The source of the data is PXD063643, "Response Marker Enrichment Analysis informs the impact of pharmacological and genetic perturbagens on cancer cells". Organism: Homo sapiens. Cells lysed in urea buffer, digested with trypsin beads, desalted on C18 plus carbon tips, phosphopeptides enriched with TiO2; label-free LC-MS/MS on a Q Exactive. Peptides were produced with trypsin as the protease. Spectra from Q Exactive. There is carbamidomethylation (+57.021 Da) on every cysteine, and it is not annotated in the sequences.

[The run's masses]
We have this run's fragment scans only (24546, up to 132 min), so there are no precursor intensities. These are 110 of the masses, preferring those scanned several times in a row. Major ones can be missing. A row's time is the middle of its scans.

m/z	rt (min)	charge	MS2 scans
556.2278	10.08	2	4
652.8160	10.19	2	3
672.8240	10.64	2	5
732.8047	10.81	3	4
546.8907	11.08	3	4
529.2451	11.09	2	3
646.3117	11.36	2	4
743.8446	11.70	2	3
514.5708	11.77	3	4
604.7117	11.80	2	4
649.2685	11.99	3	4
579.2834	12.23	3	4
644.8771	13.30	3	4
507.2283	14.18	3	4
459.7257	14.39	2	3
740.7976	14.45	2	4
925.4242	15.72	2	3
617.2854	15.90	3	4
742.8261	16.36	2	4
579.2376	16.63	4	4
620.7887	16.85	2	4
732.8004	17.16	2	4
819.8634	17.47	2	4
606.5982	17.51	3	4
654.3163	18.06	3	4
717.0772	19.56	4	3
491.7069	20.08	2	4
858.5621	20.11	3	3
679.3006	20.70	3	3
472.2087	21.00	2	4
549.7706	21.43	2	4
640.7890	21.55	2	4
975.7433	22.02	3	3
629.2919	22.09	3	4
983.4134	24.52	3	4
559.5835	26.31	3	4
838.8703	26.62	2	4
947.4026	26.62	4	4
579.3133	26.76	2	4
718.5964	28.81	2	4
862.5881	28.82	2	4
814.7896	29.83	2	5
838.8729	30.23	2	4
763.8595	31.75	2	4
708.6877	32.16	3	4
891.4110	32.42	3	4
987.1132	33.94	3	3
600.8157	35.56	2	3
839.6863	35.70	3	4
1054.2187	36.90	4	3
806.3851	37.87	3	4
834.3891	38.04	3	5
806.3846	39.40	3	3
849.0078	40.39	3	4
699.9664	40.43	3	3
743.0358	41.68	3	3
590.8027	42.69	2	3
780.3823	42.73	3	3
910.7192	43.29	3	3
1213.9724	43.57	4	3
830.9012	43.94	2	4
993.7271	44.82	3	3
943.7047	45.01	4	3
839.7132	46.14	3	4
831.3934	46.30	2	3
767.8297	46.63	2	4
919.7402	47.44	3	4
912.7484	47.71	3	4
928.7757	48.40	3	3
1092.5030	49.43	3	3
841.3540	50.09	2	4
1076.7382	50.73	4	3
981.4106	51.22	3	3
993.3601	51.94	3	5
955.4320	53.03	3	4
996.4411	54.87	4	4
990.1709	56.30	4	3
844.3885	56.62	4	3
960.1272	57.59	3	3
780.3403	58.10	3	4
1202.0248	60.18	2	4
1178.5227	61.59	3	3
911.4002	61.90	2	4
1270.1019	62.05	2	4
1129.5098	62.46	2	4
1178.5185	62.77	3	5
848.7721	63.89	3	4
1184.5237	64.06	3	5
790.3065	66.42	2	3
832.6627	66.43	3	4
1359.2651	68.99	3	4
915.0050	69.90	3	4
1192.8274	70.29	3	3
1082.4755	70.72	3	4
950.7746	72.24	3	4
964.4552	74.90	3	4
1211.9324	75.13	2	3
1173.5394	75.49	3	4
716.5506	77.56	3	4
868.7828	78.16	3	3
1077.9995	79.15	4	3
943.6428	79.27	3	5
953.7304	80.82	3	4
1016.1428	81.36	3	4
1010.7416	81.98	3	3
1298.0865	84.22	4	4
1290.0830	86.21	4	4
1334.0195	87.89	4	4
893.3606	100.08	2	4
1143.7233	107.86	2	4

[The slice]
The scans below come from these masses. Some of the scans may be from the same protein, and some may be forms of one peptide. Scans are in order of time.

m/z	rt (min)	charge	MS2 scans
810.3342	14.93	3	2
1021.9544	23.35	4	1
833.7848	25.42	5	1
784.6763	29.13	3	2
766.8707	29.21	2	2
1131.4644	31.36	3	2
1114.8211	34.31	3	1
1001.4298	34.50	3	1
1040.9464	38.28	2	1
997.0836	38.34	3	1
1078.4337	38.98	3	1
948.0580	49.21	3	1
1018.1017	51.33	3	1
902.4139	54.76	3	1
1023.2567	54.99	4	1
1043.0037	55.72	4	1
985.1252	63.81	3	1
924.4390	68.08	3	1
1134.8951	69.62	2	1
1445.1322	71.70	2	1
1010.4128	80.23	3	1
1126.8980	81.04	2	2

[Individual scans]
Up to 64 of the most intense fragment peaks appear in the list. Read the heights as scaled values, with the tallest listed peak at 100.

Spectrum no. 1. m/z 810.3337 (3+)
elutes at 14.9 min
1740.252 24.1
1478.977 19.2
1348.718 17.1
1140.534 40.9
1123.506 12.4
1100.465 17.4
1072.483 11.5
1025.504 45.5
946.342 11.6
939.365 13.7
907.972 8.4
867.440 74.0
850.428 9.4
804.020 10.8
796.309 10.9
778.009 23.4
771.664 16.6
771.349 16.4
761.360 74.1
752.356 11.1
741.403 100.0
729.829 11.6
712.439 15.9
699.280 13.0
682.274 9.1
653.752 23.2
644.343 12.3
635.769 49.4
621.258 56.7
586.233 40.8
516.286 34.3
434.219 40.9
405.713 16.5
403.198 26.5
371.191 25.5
Ranking:
#1 GMKDDKEEEEDGTGS[+79.9663]PQLNNR (90%)
Identified fragments:
1740.252 24.1 unknown
1478.977 19.2 unknown
1348.718 17.1 unknown
1140.534 40.9 y11-H3PO4
1123.506 12.4 y10
1100.465 17.4 unknown
1072.483 11.5 unknown
1025.504 45.5 y10-H3PO4
946.342 11.6 unknown
939.365 13.7 unknown
907.972 8.4 unknown
867.440 74.0 y8-H3PO4
850.428 9.4 unknown
804.020 10.8 unknown
796.309 10.9 unknown
778.009 23.4 unknown
771.664 16.6 unknown
771.349 16.4 unknown
761.360 74.1 unknown
752.356 11.1 unknown
741.403 100.0 y6
729.829 11.6 unknown
712.439 15.9 unknown
699.280 13.0 unknown
682.274 9.1 b12²⁺
653.752 23.2 b11²⁺
644.343 12.3 y5
635.769 49.4 unknown
621.258 56.7 unknown
586.233 40.8 unknown
516.286 34.3 y4
434.219 40.9 y8-H3PO4²⁺
405.713 16.5 y7-H3PO4²⁺
403.198 26.5 y3
371.191 25.5 unknown

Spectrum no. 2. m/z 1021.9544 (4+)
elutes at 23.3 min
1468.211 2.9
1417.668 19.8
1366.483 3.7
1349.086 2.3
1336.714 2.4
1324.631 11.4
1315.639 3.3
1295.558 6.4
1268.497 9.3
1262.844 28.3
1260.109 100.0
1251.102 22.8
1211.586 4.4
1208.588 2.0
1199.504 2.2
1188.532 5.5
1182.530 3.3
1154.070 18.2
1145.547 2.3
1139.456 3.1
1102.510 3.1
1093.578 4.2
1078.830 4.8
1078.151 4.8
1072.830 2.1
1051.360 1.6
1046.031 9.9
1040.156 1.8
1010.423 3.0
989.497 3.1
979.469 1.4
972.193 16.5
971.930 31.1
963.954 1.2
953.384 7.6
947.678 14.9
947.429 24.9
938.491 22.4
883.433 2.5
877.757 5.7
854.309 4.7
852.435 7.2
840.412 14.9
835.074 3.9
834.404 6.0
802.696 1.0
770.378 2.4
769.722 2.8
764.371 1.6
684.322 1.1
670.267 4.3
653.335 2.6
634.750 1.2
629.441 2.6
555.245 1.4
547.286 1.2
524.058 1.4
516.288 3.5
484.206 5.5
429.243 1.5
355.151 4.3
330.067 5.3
Ranking:
#1 VTPQEEADS[+79.9663]DVGEEPDSENTPQKADKDAGLAQHSGPQK (75%)
#2 VT[+79.9663]PQEEADSDVGEEPDSENTPQKADKDAGLAQHSGPQK (15%)
The doubt is over which residue is modified.
Identified fragments (top candidate):
1468.211 2.9 unknown
1417.668 19.8 y27²⁺
1366.483 3.7 unknown
1349.086 2.3 unknown
1336.714 2.4 y13
1324.631 11.4 y25²⁺
1315.639 3.3 y25-H2O²⁺
1295.558 6.4 y36³⁺
1268.497 9.3 unknown
1262.844 28.3 unknown
1260.109 100.0 y24²⁺
1251.102 22.8 y24-H2O²⁺
1211.586 4.4 y23²⁺
1208.588 2.0 y12
1199.504 2.2 unknown
1188.532 5.5 unknown
1182.530 3.3 unknown
1154.070 18.2 y22²⁺
1145.547 2.3 y22-NH3²⁺
1139.456 3.1 unknown
1102.510 3.1 unknown
1093.578 4.2 y11
1078.830 4.8 unknown
1078.151 4.8 unknown
1072.830 2.1 unknown
1051.360 1.6 unknown
1046.031 9.9 y20²⁺
1040.156 1.8 unknown
1010.423 3.0 unknown
989.497 3.1 unknown
979.469 1.4 unknown
972.193 16.5 unknown
971.930 31.1 y36⁴⁺
963.954 1.2 unknown
953.384 7.6 unknown
947.678 14.9 unknown
947.429 24.9 unknown
938.491 22.4 y18²⁺
883.433 2.5 y25³⁺
877.757 5.7 unknown
854.309 4.7 unknown
852.435 7.2 y8
840.412 14.9 y24³⁺
835.074 3.9 unknown
834.404 6.0 unknown
802.696 1.0 unknown
770.378 2.4 unknown
769.722 2.8 y22³⁺
764.371 1.6 y7-NH3
684.322 1.1 b6
670.267 4.3 PQEEAD internal
653.335 2.6 y6
634.750 1.2 unknown
629.441 2.6 unknown
555.245 1.4 PQEEA internal
547.286 1.2 y11²⁺
524.058 1.4 unknown
516.288 3.5 y5
484.206 5.5 PQEE internal
429.243 1.5 y4
355.151 4.3 unknown
330.067 5.3 unknown

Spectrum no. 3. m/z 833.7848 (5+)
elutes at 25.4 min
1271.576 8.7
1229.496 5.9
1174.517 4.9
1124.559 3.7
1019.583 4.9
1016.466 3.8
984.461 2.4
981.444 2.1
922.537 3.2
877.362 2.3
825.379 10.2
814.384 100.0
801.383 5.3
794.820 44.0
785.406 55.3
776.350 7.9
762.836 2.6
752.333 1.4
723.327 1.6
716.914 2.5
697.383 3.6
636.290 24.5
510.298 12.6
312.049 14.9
Ranking: no reliable match

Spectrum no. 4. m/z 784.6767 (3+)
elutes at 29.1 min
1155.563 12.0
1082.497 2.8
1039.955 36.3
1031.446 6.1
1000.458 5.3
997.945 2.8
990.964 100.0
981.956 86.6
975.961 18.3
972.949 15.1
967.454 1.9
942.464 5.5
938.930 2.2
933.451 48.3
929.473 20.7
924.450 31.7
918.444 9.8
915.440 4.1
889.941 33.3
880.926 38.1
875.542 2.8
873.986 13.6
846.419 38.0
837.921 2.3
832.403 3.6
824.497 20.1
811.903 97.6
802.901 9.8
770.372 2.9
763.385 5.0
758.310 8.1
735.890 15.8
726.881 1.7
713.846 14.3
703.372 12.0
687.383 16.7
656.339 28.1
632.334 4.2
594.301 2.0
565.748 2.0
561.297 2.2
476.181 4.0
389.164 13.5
Ranking:
#1 SWDSSS[+79.9663]PVDRPEPEAASPTTR (98%)
Identified fragments:
1155.563 12.0 y11
1082.497 2.8 unknown
1039.955 36.3 y19²⁺
1031.446 6.1 y19-NH3²⁺
1000.458 5.3 unknown
997.945 2.8 unknown
990.964 100.0 y19-H3PO4²⁺
981.956 86.6 unknown
975.961 18.3 unknown
972.949 15.1 unknown
967.454 1.9 unknown
942.464 5.5 unknown
938.930 2.2 y17²⁺
933.451 48.3 y18-H3PO4²⁺
929.473 20.7 y9
924.450 31.7 unknown
918.444 9.8 unknown
915.440 4.1 unknown
889.941 33.3 y17-H3PO4²⁺
880.926 38.1 unknown
875.542 2.8 unknown
873.986 13.6 unknown
846.419 38.0 y16-H3PO4²⁺
837.921 2.3 unknown
832.403 3.6 y8
824.497 20.1 unknown
811.903 97.6 y15²⁺
802.901 9.8 y15-H2O²⁺
770.372 2.9 unknown
763.385 5.0 y14²⁺
758.310 8.1 unknown
735.890 15.8 unknown
726.881 1.7 unknown
713.846 14.3 y13²⁺
703.372 12.0 y7
687.383 16.7 unknown
656.339 28.1 y12²⁺
632.334 4.2 y6
594.301 2.0 unknown
565.748 2.0 unknown
561.297 2.2 y5
476.181 4.0 b4
389.164 13.5 unknown

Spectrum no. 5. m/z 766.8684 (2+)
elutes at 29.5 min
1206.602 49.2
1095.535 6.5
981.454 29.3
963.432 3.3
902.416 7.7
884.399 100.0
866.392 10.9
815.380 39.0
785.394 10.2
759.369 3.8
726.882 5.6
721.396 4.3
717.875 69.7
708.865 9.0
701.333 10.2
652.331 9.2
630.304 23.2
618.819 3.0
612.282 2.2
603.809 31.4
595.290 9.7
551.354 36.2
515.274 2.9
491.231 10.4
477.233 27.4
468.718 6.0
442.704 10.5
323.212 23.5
Ranking:
#1 RVGMADANS[+79.9663]PPKPL (99%)
Identified fragments:
1206.602 49.2 b12-H3PO4
1095.535 6.5 unknown
981.454 29.3 b10-H3PO4
963.432 3.3 unknown
902.416 7.7 unknown
884.399 100.0 b9-H3PO4
866.392 10.9 unknown
815.380 39.0 b8
785.394 10.2 unknown
759.369 3.8 unknown
726.882 5.6 unknown
721.396 4.3 unknown
717.875 69.7 precursor-H3PO4²⁺
708.865 9.0 unknown
701.333 10.2 b7
652.331 9.2 b13-H3PO4²⁺
630.304 23.2 b6
618.819 3.0 unknown
612.282 2.2 unknown
603.809 31.4 b12-H3PO4²⁺
595.290 9.7 unknown
551.354 36.2 y5
515.274 2.9 b5
491.231 10.4 b10-H3PO4²⁺
477.233 27.4 unknown
468.718 6.0 unknown
442.704 10.5 b9-H3PO4²⁺
323.212 23.5 unknown

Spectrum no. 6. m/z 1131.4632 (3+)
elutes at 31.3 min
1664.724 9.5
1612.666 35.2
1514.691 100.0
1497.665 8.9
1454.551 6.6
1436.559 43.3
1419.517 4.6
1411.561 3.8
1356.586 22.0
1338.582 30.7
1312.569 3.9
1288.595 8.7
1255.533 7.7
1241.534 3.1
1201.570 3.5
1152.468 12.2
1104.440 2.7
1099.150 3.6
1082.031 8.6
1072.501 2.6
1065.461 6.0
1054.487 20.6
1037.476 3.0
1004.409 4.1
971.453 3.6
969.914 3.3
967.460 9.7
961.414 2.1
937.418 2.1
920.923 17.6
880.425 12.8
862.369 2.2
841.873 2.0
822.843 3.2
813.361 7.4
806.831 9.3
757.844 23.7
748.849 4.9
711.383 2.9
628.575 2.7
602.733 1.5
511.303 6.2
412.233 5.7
Ranking:
#1 TNS[+79.9663]DSALHQSTMTPTQPESFSSGS[+79.9663]QDVHQK (20%)
#2 TNSDS[+79.9663]ALHQSTMTPTQPESFSSGS[+79.9663]QDVHQK (20%)
#3 T[+79.9663]NSDSALHQSTMTPTQPESFSSGS[+79.9663]QDVHQK (20%)
The doubt is over which residue is modified.
Identified fragments (top candidate):
1664.724 9.5 unknown
1612.666 35.2 y14
1514.691 100.0 y14-H3PO4
1497.665 8.9 unknown
1454.551 6.6 b13
1436.559 43.3 b13-H2O
1419.517 4.6 unknown
1411.561 3.8 unknown
1356.586 22.0 b13-H3PO4
1338.582 30.7 unknown
1312.569 3.9 y23²⁺
1288.595 8.7 y12-H3PO4
1255.533 7.7 b12-H3PO4
1241.534 3.1 unknown
1201.570 3.5 y11-H3PO4
1152.468 12.2 y10
1104.440 2.7 unknown
1099.150 3.6 unknown
1082.031 8.6 unknown
1072.501 2.6 unknown
1065.461 6.0 unknown
1054.487 20.6 y10-H3PO4
1037.476 3.0 unknown
1004.409 4.1 unknown
971.453 3.6 y18-H3PO4²⁺
969.914 3.3 y17²⁺
967.460 9.7 y9-H3PO4
961.414 2.1 y17-NH3²⁺
937.418 2.1 unknown
920.923 17.6 y17-H3PO4²⁺
880.425 12.8 y8-H3PO4
862.369 2.2 unknown
841.873 2.0 b16-H3PO4²⁺
822.843 3.2 unknown
813.361 7.4 unknown
806.831 9.3 y14²⁺
757.844 23.7 y14-H3PO4²⁺
748.849 4.9 unknown
711.383 2.9 unknown
628.575 2.7 unknown
602.733 1.5 b11-H2O²⁺
511.303 6.2 y4
412.233 5.7 y3

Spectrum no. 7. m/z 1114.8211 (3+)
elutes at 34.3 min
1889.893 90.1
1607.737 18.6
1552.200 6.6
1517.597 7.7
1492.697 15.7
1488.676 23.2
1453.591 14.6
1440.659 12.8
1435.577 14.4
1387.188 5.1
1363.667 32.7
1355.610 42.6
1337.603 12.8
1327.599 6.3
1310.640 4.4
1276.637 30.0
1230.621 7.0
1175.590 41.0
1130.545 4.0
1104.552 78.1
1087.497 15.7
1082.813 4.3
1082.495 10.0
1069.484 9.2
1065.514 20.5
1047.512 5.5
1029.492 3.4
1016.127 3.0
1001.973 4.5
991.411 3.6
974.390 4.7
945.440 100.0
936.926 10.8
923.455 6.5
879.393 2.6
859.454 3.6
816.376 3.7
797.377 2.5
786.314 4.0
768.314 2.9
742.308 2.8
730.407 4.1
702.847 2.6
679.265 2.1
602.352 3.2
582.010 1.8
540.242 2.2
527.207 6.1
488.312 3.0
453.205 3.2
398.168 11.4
Ranking:
#1 AAGS[+79.9663]PSSSDQDEKLPGQDESTAGTSEQNDILK (90%)
Identified fragments:
1889.893 90.1 y18
1607.737 18.6 y15
1552.200 6.6 unknown
1517.597 7.7 unknown
1492.697 15.7 y14
1488.676 23.2 y28²⁺
1453.591 14.6 b14
1440.659 12.8 unknown
1435.577 14.4 b14-H2O
1387.188 5.1 unknown
1363.667 32.7 y13
1355.610 42.6 b14-H3PO4
1337.603 12.8 unknown
1327.599 6.3 unknown
1310.640 4.4 unknown
1276.637 30.0 y12
1230.621 7.0 unknown
1175.590 41.0 y11
1130.545 4.0 y21²⁺
1104.552 78.1 y10
1087.497 15.7 unknown
1082.813 4.3 unknown
1082.495 10.0 unknown
1069.484 9.2 unknown
1065.514 20.5 unknown
1047.512 5.5 y9
1029.492 3.4 unknown
1016.127 3.0 unknown
1001.973 4.5 y19²⁺
991.411 3.6 unknown
974.390 4.7 unknown
945.440 100.0 y18²⁺
936.926 10.8 y18-NH3²⁺
923.455 6.5 unknown
879.393 2.6 unknown
859.454 3.6 y7
816.376 3.7 unknown
797.377 2.5 unknown
786.314 4.0 unknown
768.314 2.9 unknown
742.308 2.8 b9-H3PO4
730.407 4.1 y6
702.847 2.6 unknown
679.265 2.1 unknown
602.352 3.2 y5
582.010 1.8 unknown
540.242 2.2 b7-H3PO4
527.207 6.1 PGQDE internal
488.312 3.0 y4
453.205 3.2 b6-H3PO4
398.168 11.4 PGQD internal

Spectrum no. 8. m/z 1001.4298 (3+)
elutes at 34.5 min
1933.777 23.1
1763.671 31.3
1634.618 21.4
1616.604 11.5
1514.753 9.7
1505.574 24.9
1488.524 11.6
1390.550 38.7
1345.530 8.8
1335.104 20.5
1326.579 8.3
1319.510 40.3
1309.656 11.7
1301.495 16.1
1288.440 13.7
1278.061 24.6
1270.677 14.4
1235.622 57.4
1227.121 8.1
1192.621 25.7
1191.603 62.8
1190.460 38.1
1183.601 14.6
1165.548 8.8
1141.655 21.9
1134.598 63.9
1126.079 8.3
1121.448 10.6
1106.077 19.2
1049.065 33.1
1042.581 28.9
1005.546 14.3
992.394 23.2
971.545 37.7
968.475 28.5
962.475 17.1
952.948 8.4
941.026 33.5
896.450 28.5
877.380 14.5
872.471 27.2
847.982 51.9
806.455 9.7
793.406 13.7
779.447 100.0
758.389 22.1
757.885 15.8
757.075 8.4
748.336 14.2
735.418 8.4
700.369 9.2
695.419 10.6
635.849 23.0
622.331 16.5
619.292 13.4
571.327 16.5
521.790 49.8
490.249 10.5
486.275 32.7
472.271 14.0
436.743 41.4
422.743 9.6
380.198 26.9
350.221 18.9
Ranking:
#1 VHISGQHLVAVEEDAES[+79.9663]EDEEEEDVK (99%)
Identified fragments:
1933.777 23.1 y17-H3PO4
1763.671 31.3 y15-H3PO4
1634.618 21.4 y14-H3PO4
1616.604 11.5 unknown
1514.753 9.7 b14
1505.574 24.9 y13-H3PO4
1488.524 11.6 y12
1390.550 38.7 y12-H3PO4
1345.530 8.8 unknown
1335.104 20.5 unknown
1326.579 8.3 unknown
1319.510 40.3 y11-H3PO4
1309.656 11.7 unknown
1301.495 16.1 unknown
1288.440 13.7 y10
1278.061 24.6 y23-H3PO4²⁺
1270.677 14.4 b12
1235.622 57.4 unknown
1227.121 8.1 unknown
1192.621 25.7 unknown
1191.603 62.8 unknown
1190.460 38.1 y10-H3PO4
1183.601 14.6 unknown
1165.548 8.8 unknown
1141.655 21.9 b11
1134.598 63.9 unknown
1126.079 8.3 unknown
1121.448 10.6 y9
1106.077 19.2 unknown
1049.065 33.1 unknown
1042.581 28.9 b10
1005.546 14.3 unknown
992.394 23.2 y8
971.545 37.7 b9
968.475 28.5 unknown
962.475 17.1 unknown
952.948 8.4 unknown
941.026 33.5 unknown
896.450 28.5 unknown
877.380 14.5 y7
872.471 27.2 b8
847.982 51.9 unknown
806.455 9.7 unknown
793.406 13.7 b15²⁺
779.447 100.0 unknown
758.389 22.1 b14²⁺ M+1
757.885 15.8 b14²⁺
757.075 8.4 unknown
748.336 14.2 y6
735.418 8.4 unknown
700.369 9.2 b13²⁺
695.419 10.6 unknown
635.849 23.0 b12²⁺
622.331 16.5 b6
619.292 13.4 y5
571.327 16.5 b11²⁺
521.790 49.8 b10²⁺
490.249 10.5 y4
486.275 32.7 b9²⁺
472.271 14.0 unknown
436.743 41.4 b8²⁺
422.743 9.6 unknown
380.198 26.9 b7²⁺
350.221 18.9 b3

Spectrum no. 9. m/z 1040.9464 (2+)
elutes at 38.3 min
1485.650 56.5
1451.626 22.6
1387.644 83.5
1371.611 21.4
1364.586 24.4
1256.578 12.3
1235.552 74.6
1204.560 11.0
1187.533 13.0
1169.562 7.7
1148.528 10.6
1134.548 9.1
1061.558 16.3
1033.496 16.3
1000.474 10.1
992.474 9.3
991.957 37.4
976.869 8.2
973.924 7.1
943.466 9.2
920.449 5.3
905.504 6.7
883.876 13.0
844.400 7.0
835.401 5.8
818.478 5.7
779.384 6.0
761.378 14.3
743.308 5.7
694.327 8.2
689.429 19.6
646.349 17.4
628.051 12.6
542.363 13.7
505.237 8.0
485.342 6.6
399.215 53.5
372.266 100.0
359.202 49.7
Ranking:
#1 VVEAVNS[+79.9663]DS[+79.9663]DSEFGIPKK (80%)
#2 VVEAVNS[+79.9663]DSDS[+79.9663]EFGIPKK (10%)
The doubt is over which residue is modified.
Identified fragments (top candidate):
1485.650 56.5 unknown
1451.626 22.6 unknown
1387.644 83.5 unknown
1371.611 21.4 unknown
1364.586 24.4 unknown
1256.578 12.3 unknown
1235.552 74.6 unknown
1204.560 11.0 unknown
1187.533 13.0 y10
1169.562 7.7 unknown
1148.528 10.6 unknown
1134.548 9.1 unknown
1061.558 16.3 unknown
1033.496 16.3 unknown
1000.474 10.1 unknown
992.474 9.3 unknown
991.957 37.4 precursor-H3PO4²⁺
976.869 8.2 unknown
973.924 7.1 unknown
943.466 9.2 unknown
920.449 5.3 unknown
905.504 6.7 y8
883.876 13.0 unknown
844.400 7.0 unknown
835.401 5.8 unknown
818.478 5.7 y7
779.384 6.0 unknown
761.378 14.3 unknown
743.308 5.7 y13-H3PO4²⁺
694.327 8.2 unknown
689.429 19.6 y6
646.349 17.4 unknown
628.051 12.6 unknown
542.363 13.7 y5
505.237 8.0 unknown
485.342 6.6 y4
399.215 53.5 unknown
372.266 100.0 unknown
359.202 49.7 unknown

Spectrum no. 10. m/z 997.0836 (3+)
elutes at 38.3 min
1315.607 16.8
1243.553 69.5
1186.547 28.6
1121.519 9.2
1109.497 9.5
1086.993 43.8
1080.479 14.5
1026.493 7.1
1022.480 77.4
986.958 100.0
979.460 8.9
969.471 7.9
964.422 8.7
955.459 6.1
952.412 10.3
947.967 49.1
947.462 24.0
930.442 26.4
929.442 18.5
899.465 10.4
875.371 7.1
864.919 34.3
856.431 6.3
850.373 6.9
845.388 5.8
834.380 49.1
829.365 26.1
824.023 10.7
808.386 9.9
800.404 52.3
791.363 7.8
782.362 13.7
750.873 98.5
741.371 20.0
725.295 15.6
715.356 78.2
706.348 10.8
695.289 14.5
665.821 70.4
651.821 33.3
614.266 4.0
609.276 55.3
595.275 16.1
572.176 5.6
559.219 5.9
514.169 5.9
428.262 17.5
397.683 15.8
Ranking:
#1 CGSGPVHISGQHLVAVEEDAES[+79.9663]EDEEE (90%)
Identified fragments:
1315.607 16.8 unknown
1243.553 69.5 b24-H3PO4²⁺
1186.547 28.6 unknown
1121.519 9.2 b22-H3PO4²⁺
1109.497 9.5 unknown
1086.993 43.8 b21²⁺
1080.479 14.5 b11
1026.493 7.1 unknown
1022.480 77.4 b20²⁺
986.958 100.0 b19²⁺
979.460 8.9 unknown
969.471 7.9 unknown
964.422 8.7 precursor-H3PO4³⁺
955.459 6.1 unknown
952.412 10.3 b10
947.967 49.1 unknown
947.462 24.0 unknown
930.442 26.4 unknown
929.442 18.5 b18²⁺
899.465 10.4 unknown
875.371 7.1 unknown
864.919 34.3 b17²⁺
856.431 6.3 b17-NH3²⁺
850.373 6.9 unknown
845.388 5.8 unknown
834.380 49.1 unknown
829.365 26.1 unknown
824.023 10.7 unknown
808.386 9.9 b8
800.404 52.3 b16²⁺
791.363 7.8 unknown
782.362 13.7 unknown
750.873 98.5 b15²⁺
741.371 20.0 unknown
725.295 15.6 unknown
715.356 78.2 b14²⁺
706.348 10.8 b14-H2O²⁺
695.289 14.5 b7
665.821 70.4 b13²⁺
651.821 33.3 unknown
614.266 4.0 unknown
609.276 55.3 b12²⁺
595.275 16.1 unknown
572.176 5.6 unknown
559.219 5.9 unknown
514.169 5.9 unknown
428.262 17.5 unknown
397.683 15.8 unknown

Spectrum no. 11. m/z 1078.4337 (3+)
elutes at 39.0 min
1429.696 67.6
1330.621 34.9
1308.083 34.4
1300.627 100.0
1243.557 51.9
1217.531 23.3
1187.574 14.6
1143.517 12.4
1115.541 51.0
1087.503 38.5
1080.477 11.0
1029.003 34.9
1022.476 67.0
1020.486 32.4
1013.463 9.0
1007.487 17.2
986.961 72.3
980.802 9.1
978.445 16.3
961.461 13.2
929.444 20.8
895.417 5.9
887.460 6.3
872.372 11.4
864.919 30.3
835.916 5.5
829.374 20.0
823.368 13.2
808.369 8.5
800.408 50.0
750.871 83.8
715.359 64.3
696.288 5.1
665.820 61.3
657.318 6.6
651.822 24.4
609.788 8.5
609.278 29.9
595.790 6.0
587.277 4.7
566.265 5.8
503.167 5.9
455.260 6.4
Relative to scan 10, this peptide measures about 244.05 Da heavier. Recurring here: scan 10's b13²⁺, b14²⁺, b15²⁺, b16²⁺, b17²⁺, b18²⁺, b19²⁺ and b20²⁺.
Ranking:
#1 CGSGPVHISGQHLVAVEEDAES[+79.9663]EDEEEED (99%)
Identified fragments:
1429.696 67.6 b14
1330.621 34.9 b13
1308.083 34.4 b25-H3PO4²⁺
1300.627 100.0 unknown
1243.557 51.9 b24-H3PO4²⁺
1217.531 23.3 b12
1187.574 14.6 unknown
1143.517 12.4 unknown
1115.541 51.0 unknown
1087.503 38.5 unknown
1080.477 11.0 b11
1029.003 34.9 unknown
1022.476 67.0 b20²⁺
1020.486 32.4 unknown
1013.463 9.0 b20-H2O²⁺
1007.487 17.2 unknown
986.961 72.3 b19²⁺
980.802 9.1 unknown
978.445 16.3 b19-NH3²⁺
961.461 13.2 unknown
929.444 20.8 b18²⁺
895.417 5.9 b9
887.460 6.3 unknown
872.372 11.4 unknown
864.919 30.3 b17²⁺
835.916 5.5 unknown
829.374 20.0 unknown
823.368 13.2 unknown
808.369 8.5 b8
800.408 50.0 b16²⁺
750.871 83.8 b15²⁺
715.359 64.3 b14²⁺
696.288 5.1 unknown
665.820 61.3 b13²⁺
657.318 6.6 b13-NH3²⁺
651.822 24.4 unknown
609.788 8.5 unknown
609.278 29.9 b12²⁺
595.790 6.0 unknown
587.277 4.7 unknown
566.265 5.8 unknown
503.167 5.9 y4-H2O
455.260 6.4 unknown

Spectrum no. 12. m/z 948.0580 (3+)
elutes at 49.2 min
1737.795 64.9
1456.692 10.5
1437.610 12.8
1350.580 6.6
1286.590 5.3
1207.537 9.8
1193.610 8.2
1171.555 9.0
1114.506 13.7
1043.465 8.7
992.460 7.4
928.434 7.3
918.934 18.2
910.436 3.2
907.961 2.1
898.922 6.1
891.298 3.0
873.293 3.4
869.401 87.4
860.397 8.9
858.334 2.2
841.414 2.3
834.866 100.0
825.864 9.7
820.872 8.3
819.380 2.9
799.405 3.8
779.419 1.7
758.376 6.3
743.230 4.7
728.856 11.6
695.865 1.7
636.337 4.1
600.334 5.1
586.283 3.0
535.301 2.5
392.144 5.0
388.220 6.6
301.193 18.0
Ranking:
#1 TNDGEDEFVPS[+79.9663]DGLDKDEYTFSPGK (99%)
Identified fragments:
1737.795 64.9 y16-H3PO4
1456.692 10.5 y13
1437.610 12.8 unknown
1350.580 6.6 unknown
1286.590 5.3 y11
1207.537 9.8 y22-H3PO4²⁺
1193.610 8.2 unknown
1171.555 9.0 y10
1114.506 13.7 y20-H3PO4²⁺
1043.465 8.7 y9
992.460 7.4 y18-H3PO4²⁺
928.434 7.3 y8
918.934 18.2 y17-H3PO4²⁺
910.436 3.2 y8-H2O
907.961 2.1 unknown
898.922 6.1 unknown
891.298 3.0 b8-NH3
873.293 3.4 unknown
869.401 87.4 y16-H3PO4²⁺
860.397 8.9 unknown
858.334 2.2 unknown
841.414 2.3 unknown
834.866 100.0 unknown
825.864 9.7 unknown
820.872 8.3 y15-H3PO4²⁺
819.380 2.9 unknown
799.405 3.8 y7
779.419 1.7 unknown
758.376 6.3 unknown
743.230 4.7 unknown
728.856 11.6 y13²⁺
695.865 1.7 unknown
636.337 4.1 y6
600.334 5.1 unknown
586.283 3.0 y10²⁺
535.301 2.5 unknown
392.144 5.0 DEF internal
388.220 6.6 y4
301.193 18.0 unknown

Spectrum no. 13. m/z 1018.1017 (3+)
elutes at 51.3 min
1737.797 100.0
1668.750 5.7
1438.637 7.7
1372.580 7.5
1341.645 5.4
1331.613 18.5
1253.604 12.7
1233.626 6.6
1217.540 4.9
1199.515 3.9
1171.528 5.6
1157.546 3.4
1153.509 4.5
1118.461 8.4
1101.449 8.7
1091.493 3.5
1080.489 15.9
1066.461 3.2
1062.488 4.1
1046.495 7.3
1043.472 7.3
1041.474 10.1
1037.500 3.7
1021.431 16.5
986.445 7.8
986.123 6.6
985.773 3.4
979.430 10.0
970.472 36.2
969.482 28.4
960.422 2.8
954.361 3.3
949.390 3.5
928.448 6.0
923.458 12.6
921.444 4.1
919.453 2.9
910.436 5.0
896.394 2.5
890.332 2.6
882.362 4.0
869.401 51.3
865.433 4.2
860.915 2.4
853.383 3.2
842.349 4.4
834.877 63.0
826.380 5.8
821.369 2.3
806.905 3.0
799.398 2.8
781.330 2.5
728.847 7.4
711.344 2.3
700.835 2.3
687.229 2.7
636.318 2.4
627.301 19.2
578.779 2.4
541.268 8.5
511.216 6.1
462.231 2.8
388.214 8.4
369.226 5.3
Against scan 12, this peptide measures about 210.13 Da heavier. The peaks in common include scan 12's y4, y7, y8, y9 and y13²⁺.
Ranking:
#1 PITNDGEDEFVPS[+79.9663]DGLDKDEYTFSPGK (90%)
Identified fragments:
1737.797 100.0 y16-H3PO4
1668.750 5.7 b16-H3PO4
1438.637 7.7 unknown
1372.580 7.5 y25-H3PO4²⁺
1341.645 5.4 unknown
1331.613 18.5 unknown
1253.604 12.7 unknown
1233.626 6.6 unknown
1217.540 4.9 b11
1199.515 3.9 b11-H2O
1171.528 5.6 unknown
1157.546 3.4 unknown
1153.509 4.5 unknown
1118.461 8.4 b10
1101.449 8.7 b10-NH3
1091.493 3.5 unknown
1080.489 15.9 unknown
1066.461 3.2 unknown
1062.488 4.1 unknown
1046.495 7.3 unknown
1043.472 7.3 y9
1041.474 10.1 y18²⁺
1037.500 3.7 unknown
1021.431 16.5 unknown
986.445 7.8 unknown
986.123 6.6 unknown
985.773 3.4 unknown
979.430 10.0 unknown
970.472 36.2 unknown
969.482 28.4 unknown
960.422 2.8 unknown
954.361 3.3 b9-NH3
949.390 3.5 unknown
928.448 6.0 y8
923.458 12.6 unknown
921.444 4.1 unknown
919.453 2.9 unknown
910.436 5.0 y8-H2O
896.394 2.5 unknown
890.332 2.6 unknown
882.362 4.0 unknown
869.401 51.3 y16-H3PO4²⁺
865.433 4.2 unknown
860.915 2.4 unknown
853.383 3.2 unknown
842.349 4.4 b8
834.877 63.0 unknown
826.380 5.8 unknown
821.369 2.3 unknown
806.905 3.0 unknown
799.398 2.8 y7
781.330 2.5 unknown
728.847 7.4 y13²⁺
711.344 2.3 unknown
700.835 2.3 unknown
687.229 2.7 unknown
636.318 2.4 unknown
627.301 19.2 unknown
578.779 2.4 unknown
541.268 8.5 b5
511.216 6.1 unknown
462.231 2.8 unknown
388.214 8.4 y4
369.226 5.3 unknown

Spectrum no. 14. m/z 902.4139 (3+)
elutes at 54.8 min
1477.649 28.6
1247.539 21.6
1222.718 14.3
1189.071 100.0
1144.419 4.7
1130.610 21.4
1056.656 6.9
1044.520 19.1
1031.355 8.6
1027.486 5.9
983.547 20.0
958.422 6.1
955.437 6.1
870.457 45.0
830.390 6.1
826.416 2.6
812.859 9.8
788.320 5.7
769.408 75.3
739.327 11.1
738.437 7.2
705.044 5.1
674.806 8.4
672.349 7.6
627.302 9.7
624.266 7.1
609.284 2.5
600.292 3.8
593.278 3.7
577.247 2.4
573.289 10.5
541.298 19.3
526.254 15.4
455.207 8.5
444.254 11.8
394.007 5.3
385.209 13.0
Ranking:
#1 MVGS[+79.9663]YGPRPEEYEFLTPVEEAPK (99%)
Identified fragments:
1477.649 28.6 b13-H3PO4
1247.539 21.6 unknown
1222.718 14.3 unknown
1189.071 100.0 y21-H3PO4²⁺
1144.419 4.7 unknown
1130.610 21.4 y10
1056.656 6.9 unknown
1044.520 19.1 y18²⁺
1031.355 8.6 unknown
1027.486 5.9 unknown
983.547 20.0 y9
958.422 6.1 unknown
955.437 6.1 unknown
870.457 45.0 y8
830.390 6.1 b8-H3PO4
826.416 2.6 unknown
812.859 9.8 b14-H3PO4²⁺
788.320 5.7 b13²⁺
769.408 75.3 y7
739.327 11.1 b13-H3PO4²⁺
738.437 7.2 unknown
705.044 5.1 unknown
674.806 8.4 b12-H3PO4²⁺
672.349 7.6 y6
627.302 9.7 unknown
624.266 7.1 unknown
609.284 2.5 unknown
600.292 3.8 unknown
593.278 3.7 b11-H3PO4²⁺
577.247 2.4 b6-H3PO4
573.289 10.5 y5
541.298 19.3 unknown
526.254 15.4 PVEEA internal
455.207 8.5 unknown
444.254 11.8 unknown
394.007 5.3 unknown
385.209 13.0 y7²⁺

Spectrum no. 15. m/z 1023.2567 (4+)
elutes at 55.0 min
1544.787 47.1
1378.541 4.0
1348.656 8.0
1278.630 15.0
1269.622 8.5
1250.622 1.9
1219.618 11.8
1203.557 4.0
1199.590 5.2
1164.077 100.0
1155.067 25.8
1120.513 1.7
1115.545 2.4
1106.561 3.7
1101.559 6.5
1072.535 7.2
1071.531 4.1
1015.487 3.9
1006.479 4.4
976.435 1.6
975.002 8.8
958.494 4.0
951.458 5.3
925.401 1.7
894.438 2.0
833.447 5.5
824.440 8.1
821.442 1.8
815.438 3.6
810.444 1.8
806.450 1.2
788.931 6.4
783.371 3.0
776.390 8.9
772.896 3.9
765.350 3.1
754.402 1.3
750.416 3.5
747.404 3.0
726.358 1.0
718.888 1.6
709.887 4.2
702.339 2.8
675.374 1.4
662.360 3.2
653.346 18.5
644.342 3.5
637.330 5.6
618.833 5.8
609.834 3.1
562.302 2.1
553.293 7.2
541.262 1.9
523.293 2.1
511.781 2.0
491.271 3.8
Ranking:
#1 SPPVQPHT[+79.9663]PVTISLGTAPSLQNNQPVEFNHAINYVNK at M+1 (55%)
#2 S[+79.9663]PPVQPHTPVTISLGTAPSLQNNQPVEFNHAINYVNK at M+1 (25%)
#3 SPPVQPHTPVTISLGTAPS[+79.9663]LQNN[+0.9840]QPVEFNHAINYVNK (5%)
Identified fragments (top candidate):
1544.787 47.1 y13
1378.541 4.0 unknown
1348.656 8.0 y11
1278.630 15.0 unknown
1269.622 8.5 y23-NH3²⁺
1250.622 1.9 unknown
1219.618 11.8 y10
1203.557 4.0 b11-H2O
1199.590 5.2 unknown
1164.077 100.0 unknown
1155.067 25.8 y20-NH3²⁺
1120.513 1.7 b10
1115.545 2.4 unknown
1106.561 3.7 y19-NH3²⁺
1101.559 6.5 unknown
1072.535 7.2 y9
1071.531 4.1 y18²⁺
1015.487 3.9 unknown
1006.479 4.4 y17-NH3²⁺
976.435 1.6 unknown
975.002 8.8 unknown
958.494 4.0 y8
951.458 5.3 unknown
925.401 1.7 unknown
894.438 2.0 unknown
833.447 5.5 b17-H3PO4²⁺
824.440 8.1 unknown
821.442 1.8 y7
815.438 3.6 unknown
810.444 1.8 unknown
806.450 1.2 unknown
788.931 6.4 unknown
783.371 3.0 unknown
776.390 8.9 unknown
772.896 3.9 y13²⁺
765.350 3.1 unknown
754.402 1.3 unknown
750.416 3.5 y6
747.404 3.0 b15-H3PO4²⁺
726.358 1.0 b7-NH3
718.888 1.6 b14-H3PO4²⁺
709.887 4.2 unknown
702.339 2.8 b13-H2O²⁺
675.374 1.4 unknown
662.360 3.2 b13-H3PO4²⁺
653.346 18.5 unknown
644.342 3.5 unknown
637.330 5.6 y5
618.833 5.8 b12-H3PO4²⁺
609.834 3.1 unknown
562.302 2.1 b11-H3PO4²⁺
553.293 7.2 unknown
541.262 1.9 unknown
523.293 2.1 y4
511.781 2.0 b10-H3PO4²⁺
491.271 3.8 b5-H2O

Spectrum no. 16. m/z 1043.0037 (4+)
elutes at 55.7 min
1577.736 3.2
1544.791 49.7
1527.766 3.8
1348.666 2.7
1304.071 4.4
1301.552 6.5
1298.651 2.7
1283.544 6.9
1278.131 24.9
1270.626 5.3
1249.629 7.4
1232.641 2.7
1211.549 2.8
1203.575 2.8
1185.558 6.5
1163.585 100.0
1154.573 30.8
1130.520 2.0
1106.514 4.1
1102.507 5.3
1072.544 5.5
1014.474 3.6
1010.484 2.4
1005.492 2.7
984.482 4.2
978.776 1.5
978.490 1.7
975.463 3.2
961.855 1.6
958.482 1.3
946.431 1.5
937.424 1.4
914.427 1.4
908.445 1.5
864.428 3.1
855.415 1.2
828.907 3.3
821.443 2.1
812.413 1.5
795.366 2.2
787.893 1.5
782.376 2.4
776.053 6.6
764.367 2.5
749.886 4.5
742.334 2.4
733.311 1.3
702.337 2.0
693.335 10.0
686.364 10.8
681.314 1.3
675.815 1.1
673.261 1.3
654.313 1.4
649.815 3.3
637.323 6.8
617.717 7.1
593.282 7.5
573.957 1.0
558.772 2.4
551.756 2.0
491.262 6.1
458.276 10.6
Ranking:
#1 S[+79.9663]PPVQPHT[+79.9663]PVTISLGTAPSLQNNQPVEFNHAINYVNK (85%)
Identified fragments:
1577.736 3.2 unknown
1544.791 49.7 y13
1527.766 3.8 y13-NH3
1348.666 2.7 y11
1304.071 4.4 unknown
1301.552 6.5 b11
1298.651 2.7 unknown
1283.544 6.9 b11-H2O
1278.131 24.9 y23²⁺
1270.626 5.3 unknown
1249.629 7.4 y22²⁺
1232.641 2.7 unknown
1211.549 2.8 unknown
1203.575 2.8 b11-H3PO4
1185.558 6.5 unknown
1163.585 100.0 y20²⁺
1154.573 30.8 y20-H2O²⁺
1130.520 2.0 unknown
1106.514 4.1 unknown
1102.507 5.3 b10-H3PO4
1072.544 5.5 y9
1014.474 3.6 b19²⁺
1010.484 2.4 unknown
1005.492 2.7 unknown
984.482 4.2 unknown
978.776 1.5 unknown
978.490 1.7 unknown
975.463 3.2 unknown
961.855 1.6 unknown
958.482 1.3 unknown
946.431 1.5 unknown
937.424 1.4 unknown
914.427 1.4 unknown
908.445 1.5 unknown
864.428 3.1 unknown
855.415 1.2 unknown
828.907 3.3 unknown
821.443 2.1 y7
812.413 1.5 unknown
795.366 2.2 unknown
787.893 1.5 unknown
782.376 2.4 unknown
776.053 6.6 y20³⁺
764.367 2.5 unknown
749.886 4.5 unknown
742.334 2.4 b13-H2O²⁺
733.311 1.3 unknown
702.337 2.0 b13-H3PO4²⁺
693.335 10.0 unknown
686.364 10.8 unknown
681.314 1.3 unknown
675.815 1.1 unknown
673.261 1.3 unknown
654.313 1.4 unknown
649.815 3.3 unknown
637.323 6.8 y5
617.717 7.1 unknown
593.282 7.5 unknown
573.957 1.0 unknown
558.772 2.4 unknown
551.756 2.0 b10-H3PO4²⁺
491.262 6.1 b5-H3PO4
458.276 10.6 unknown

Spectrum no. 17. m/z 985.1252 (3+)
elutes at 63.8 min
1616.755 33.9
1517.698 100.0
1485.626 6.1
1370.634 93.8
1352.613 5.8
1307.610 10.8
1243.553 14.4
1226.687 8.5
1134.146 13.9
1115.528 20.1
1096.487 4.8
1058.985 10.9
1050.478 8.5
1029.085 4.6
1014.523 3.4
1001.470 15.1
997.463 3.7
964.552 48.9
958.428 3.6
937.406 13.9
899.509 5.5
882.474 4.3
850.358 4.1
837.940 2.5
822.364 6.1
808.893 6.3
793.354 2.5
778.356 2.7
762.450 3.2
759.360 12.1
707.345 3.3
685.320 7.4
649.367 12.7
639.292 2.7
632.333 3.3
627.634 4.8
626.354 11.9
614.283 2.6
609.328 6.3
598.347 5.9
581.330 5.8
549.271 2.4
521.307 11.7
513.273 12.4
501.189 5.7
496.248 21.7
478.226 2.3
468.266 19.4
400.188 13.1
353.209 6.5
Ranking:
#1 LLDGNLLDGQAEVFGS[+79.9663]DDDHIQFVQK (90%)
Identified fragments:
1616.755 33.9 y14-H3PO4
1517.698 100.0 y13-H3PO4
1485.626 6.1 unknown
1370.634 93.8 y12-H3PO4
1352.613 5.8 unknown
1307.610 10.8 unknown
1243.553 14.4 unknown
1226.687 8.5 unknown
1134.146 13.9 unknown
1115.528 20.1 y20-H3PO4²⁺
1096.487 4.8 unknown
1058.985 10.9 y19-H3PO4²⁺
1050.478 8.5 unknown
1029.085 4.6 unknown
1014.523 3.4 y8
1001.470 15.1 y18-H3PO4²⁺
997.463 3.7 unknown
964.552 48.9 unknown
958.428 3.6 unknown
937.406 13.9 unknown
899.509 5.5 y7
882.474 4.3 y7-NH3
850.358 4.1 unknown
837.940 2.5 unknown
822.364 6.1 unknown
808.893 6.3 y14-H3PO4²⁺
793.354 2.5 unknown
778.356 2.7 unknown
762.450 3.2 y6
759.360 12.1 y13-H3PO4²⁺
707.345 3.3 unknown
685.320 7.4 unknown
649.367 12.7 y5
639.292 2.7 unknown
632.333 3.3 y5-NH3
627.634 4.8 unknown
626.354 11.9 b6
614.283 2.6 y10-NH3²⁺
609.328 6.3 b6-NH3
598.347 5.9 unknown
581.330 5.8 unknown
549.271 2.4 unknown
521.307 11.7 y4
513.273 12.4 b5
501.189 5.7 unknown
496.248 21.7 unknown
478.226 2.3 unknown
468.266 19.4 unknown
400.188 13.1 unknown
353.209 6.5 unknown

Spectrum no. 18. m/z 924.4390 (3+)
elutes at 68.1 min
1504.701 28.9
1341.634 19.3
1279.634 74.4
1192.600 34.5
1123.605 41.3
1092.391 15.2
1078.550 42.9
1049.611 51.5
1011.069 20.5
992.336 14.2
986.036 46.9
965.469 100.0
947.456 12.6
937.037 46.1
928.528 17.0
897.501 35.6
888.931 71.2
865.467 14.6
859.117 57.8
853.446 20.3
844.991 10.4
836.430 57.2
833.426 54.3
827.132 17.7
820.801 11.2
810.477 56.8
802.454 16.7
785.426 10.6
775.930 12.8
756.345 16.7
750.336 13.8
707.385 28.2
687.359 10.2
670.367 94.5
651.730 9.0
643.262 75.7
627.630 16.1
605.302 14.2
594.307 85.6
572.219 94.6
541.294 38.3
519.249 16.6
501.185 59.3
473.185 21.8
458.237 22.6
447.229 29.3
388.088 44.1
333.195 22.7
Ranking: unidentified

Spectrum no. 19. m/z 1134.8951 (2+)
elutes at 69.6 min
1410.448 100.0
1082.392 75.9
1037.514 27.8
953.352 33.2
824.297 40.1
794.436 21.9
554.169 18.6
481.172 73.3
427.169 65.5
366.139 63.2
Ranking:
#1 YFAES[+79.9663]DEEEDDVDFAM[+15.9949]FN (90%)
Identified fragments:
1410.448 100.0 b11
1082.392 75.9 b9-H3PO4
1037.514 27.8 unknown
953.352 33.2 b8-H3PO4
824.297 40.1 b7-H3PO4
794.436 21.9 unknown
554.169 18.6 unknown
481.172 73.3 y4-NH3
427.169 65.5 y3
366.139 63.2 unknown

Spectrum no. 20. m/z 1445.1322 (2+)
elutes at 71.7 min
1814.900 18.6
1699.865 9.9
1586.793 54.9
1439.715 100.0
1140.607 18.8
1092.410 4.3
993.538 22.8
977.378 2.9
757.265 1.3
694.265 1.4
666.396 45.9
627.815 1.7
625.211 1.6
Ranking:
#1 TSFDQDS[+79.9663]DVDIFPSDFPTEPPSLPR (80%)
#2 TS[+79.9663]FDQDSDVDIFPSDFPTEPPSLPR (5%)
The doubt is over which residue is modified.
Identified fragments (top candidate):
1814.900 18.6 y16
1699.865 9.9 y15
1586.793 54.9 y14
1439.715 100.0 y13
1140.607 18.8 y10
1092.410 4.3 b10-H3PO4
993.538 22.8 y9
977.378 2.9 b9-H3PO4
757.265 1.3 unknown
694.265 1.4 b6
666.396 45.9 y6
627.815 1.7 unknown
625.211 1.6 unknown

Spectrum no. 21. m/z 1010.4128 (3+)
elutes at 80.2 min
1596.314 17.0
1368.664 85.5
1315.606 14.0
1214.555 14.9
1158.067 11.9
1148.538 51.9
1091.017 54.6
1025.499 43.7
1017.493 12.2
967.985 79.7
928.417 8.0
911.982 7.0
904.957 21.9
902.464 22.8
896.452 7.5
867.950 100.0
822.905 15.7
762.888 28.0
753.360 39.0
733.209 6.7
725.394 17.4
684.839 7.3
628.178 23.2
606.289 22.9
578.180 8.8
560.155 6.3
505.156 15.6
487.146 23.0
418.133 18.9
Ranking:
#1 [+42.0106]-MEDSMDMDMS[+79.9663]PLRPQNYLFGCELK (99%)
Identified fragments:
1596.314 17.0 unknown
1368.664 85.5 y11
1315.606 14.0 unknown
1214.555 14.9 unknown
1158.067 11.9 unknown
1148.538 51.9 y19-H3PO4²⁺
1091.017 54.6 y18-H3PO4²⁺
1025.499 43.7 y17-H3PO4²⁺
1017.493 12.2 unknown
967.985 79.7 y16-H3PO4²⁺
928.417 8.0 unknown
911.982 7.0 unknown
904.957 21.9 unknown
902.464 22.8 y15-H3PO4²⁺
896.452 7.5 unknown
867.950 100.0 y14²⁺
822.905 15.7 unknown
762.888 28.0 y12²⁺
753.360 39.0 y6
733.209 6.7 b6-H2O
725.394 17.4 unknown
684.839 7.3 y11²⁺
628.178 23.2 unknown
606.289 22.9 y5
578.180 8.8 unknown
560.155 6.3 unknown
505.156 15.6 b4
487.146 23.0 b4-H2O
418.133 18.9 b3

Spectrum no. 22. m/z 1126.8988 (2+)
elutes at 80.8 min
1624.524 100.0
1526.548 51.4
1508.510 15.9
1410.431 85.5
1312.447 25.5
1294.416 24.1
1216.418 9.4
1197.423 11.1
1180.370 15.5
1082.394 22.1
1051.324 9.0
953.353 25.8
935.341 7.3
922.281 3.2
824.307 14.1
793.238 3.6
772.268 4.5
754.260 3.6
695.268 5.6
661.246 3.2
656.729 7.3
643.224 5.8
Ranking:
#1 YFAES[+79.9663]DEEEDDVDFAMFN (90%)
Identified fragments:
1624.524 100.0 b13
1526.548 51.4 b13-H3PO4
1508.510 15.9 unknown
1410.431 85.5 b11
1312.447 25.5 b11-H3PO4
1294.416 24.1 unknown
1216.418 9.4 unknown
1197.423 11.1 b10-H3PO4
1180.370 15.5 b9
1082.394 22.1 b9-H3PO4
1051.324 9.0 b8
953.353 25.8 b8-H3PO4
935.341 7.3 unknown
922.281 3.2 b7
824.307 14.1 b7-H3PO4
793.238 3.6 b6
772.268 4.5 unknown
754.260 3.6 unknown
695.268 5.6 b6-H3PO4
661.246 3.2 unknown
656.729 7.3 unknown
643.224 5.8 unknown

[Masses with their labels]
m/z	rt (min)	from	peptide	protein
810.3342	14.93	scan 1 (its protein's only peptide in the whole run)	GMKDDKEEEEDGTGS[+79.9663]PQLNNR	ARRB1 (rests on one peptide)
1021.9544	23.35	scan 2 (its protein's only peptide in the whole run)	VTPQEEADS[+79.9663]DVGEEPDSENTPQKADKDAGLAQHSGPQK (site uncertain)	FGD3 (rests on one peptide)
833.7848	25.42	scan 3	unlabelled	-
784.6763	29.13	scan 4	SWDSSS[+79.9663]PVDRPEPEAASPTTR	ZC3HC1
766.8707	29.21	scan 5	RVGMADANS[+79.9663]PPKPL	DNMT1
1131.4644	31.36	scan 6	TNS[+79.9663]DSALHQSTMTPTQPESFSSGS[+79.9663]QDVHQK (only a guess)	CRTC1, if the peptide is right
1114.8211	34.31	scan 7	AAGS[+79.9663]PSSSDQDEKLPGQDESTAGTSEQNDILK	PRRC2C
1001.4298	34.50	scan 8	VHISGQHLVAVEEDAES[+79.9663]EDEEEEDVK	NPM1
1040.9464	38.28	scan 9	VVEAVNS[+79.9663]DS[+79.9663]DSEFGIPKK (site uncertain)	TOP2B
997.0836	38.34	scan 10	CGSGPVHISGQHLVAVEEDAES[+79.9663]EDEEE	NPM1
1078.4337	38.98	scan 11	CGSGPVHISGQHLVAVEEDAES[+79.9663]EDEEEED	NPM1
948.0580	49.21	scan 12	TNDGEDEFVPS[+79.9663]DGLDKDEYTFSPGK	TOP2B
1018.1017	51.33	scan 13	PITNDGEDEFVPS[+79.9663]DGLDKDEYTFSPGK	TOP2B
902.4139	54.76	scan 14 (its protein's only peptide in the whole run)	MVGS[+79.9663]YGPRPEEYEFLTPVEEAPK	ARHGDIB (rests on one peptide)
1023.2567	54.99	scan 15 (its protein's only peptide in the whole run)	SPPVQPHT[+79.9663]PVTISLGTAPSLQNNQPVEFNHAINYVNK at M+1 (modification uncertain)	SIN3A (rests on one peptide)
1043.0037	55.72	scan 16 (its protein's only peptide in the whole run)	S[+79.9663]PPVQPHT[+79.9663]PVTISLGTAPSLQNNQPVEFNHAINYVNK	SIN3A (rests on one peptide)
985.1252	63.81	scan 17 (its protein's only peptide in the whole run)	LLDGNLLDGQAEVFGS[+79.9663]DDDHIQFVQK	IVNS1ABP (rests on one peptide)
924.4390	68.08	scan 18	unlabelled	-
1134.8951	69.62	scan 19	YFAES[+79.9663]DEEEDDVDFAM[+15.9949]FN	TOP2B
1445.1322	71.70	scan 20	TSFDQDS[+79.9663]DVDIFPSDFPTEPPSLPR (site uncertain)	TOP2B
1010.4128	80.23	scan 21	[+42.0106]-MEDSMDMDMS[+79.9663]PLRPQNYLFGCELK	NPM1
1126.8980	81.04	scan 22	YFAES[+79.9663]DEEEDDVDFAMFN	TOP2B

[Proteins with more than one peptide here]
- Scans 8, 10, 11 and 21: 4 peptides of Nucleophosmin (NPM1, P06748). These scans cover residues 1-24 and 104-134 of its 294 residues.
- Scans 9, 12, 13, 19, 20 and 22: 5 peptides of DNA topoisomerase 2-beta (TOP2B, Q02880). These scans cover residues 1401-1427, 1516-1533, 1575-1599 and 1609-1626 of its 1626 residues.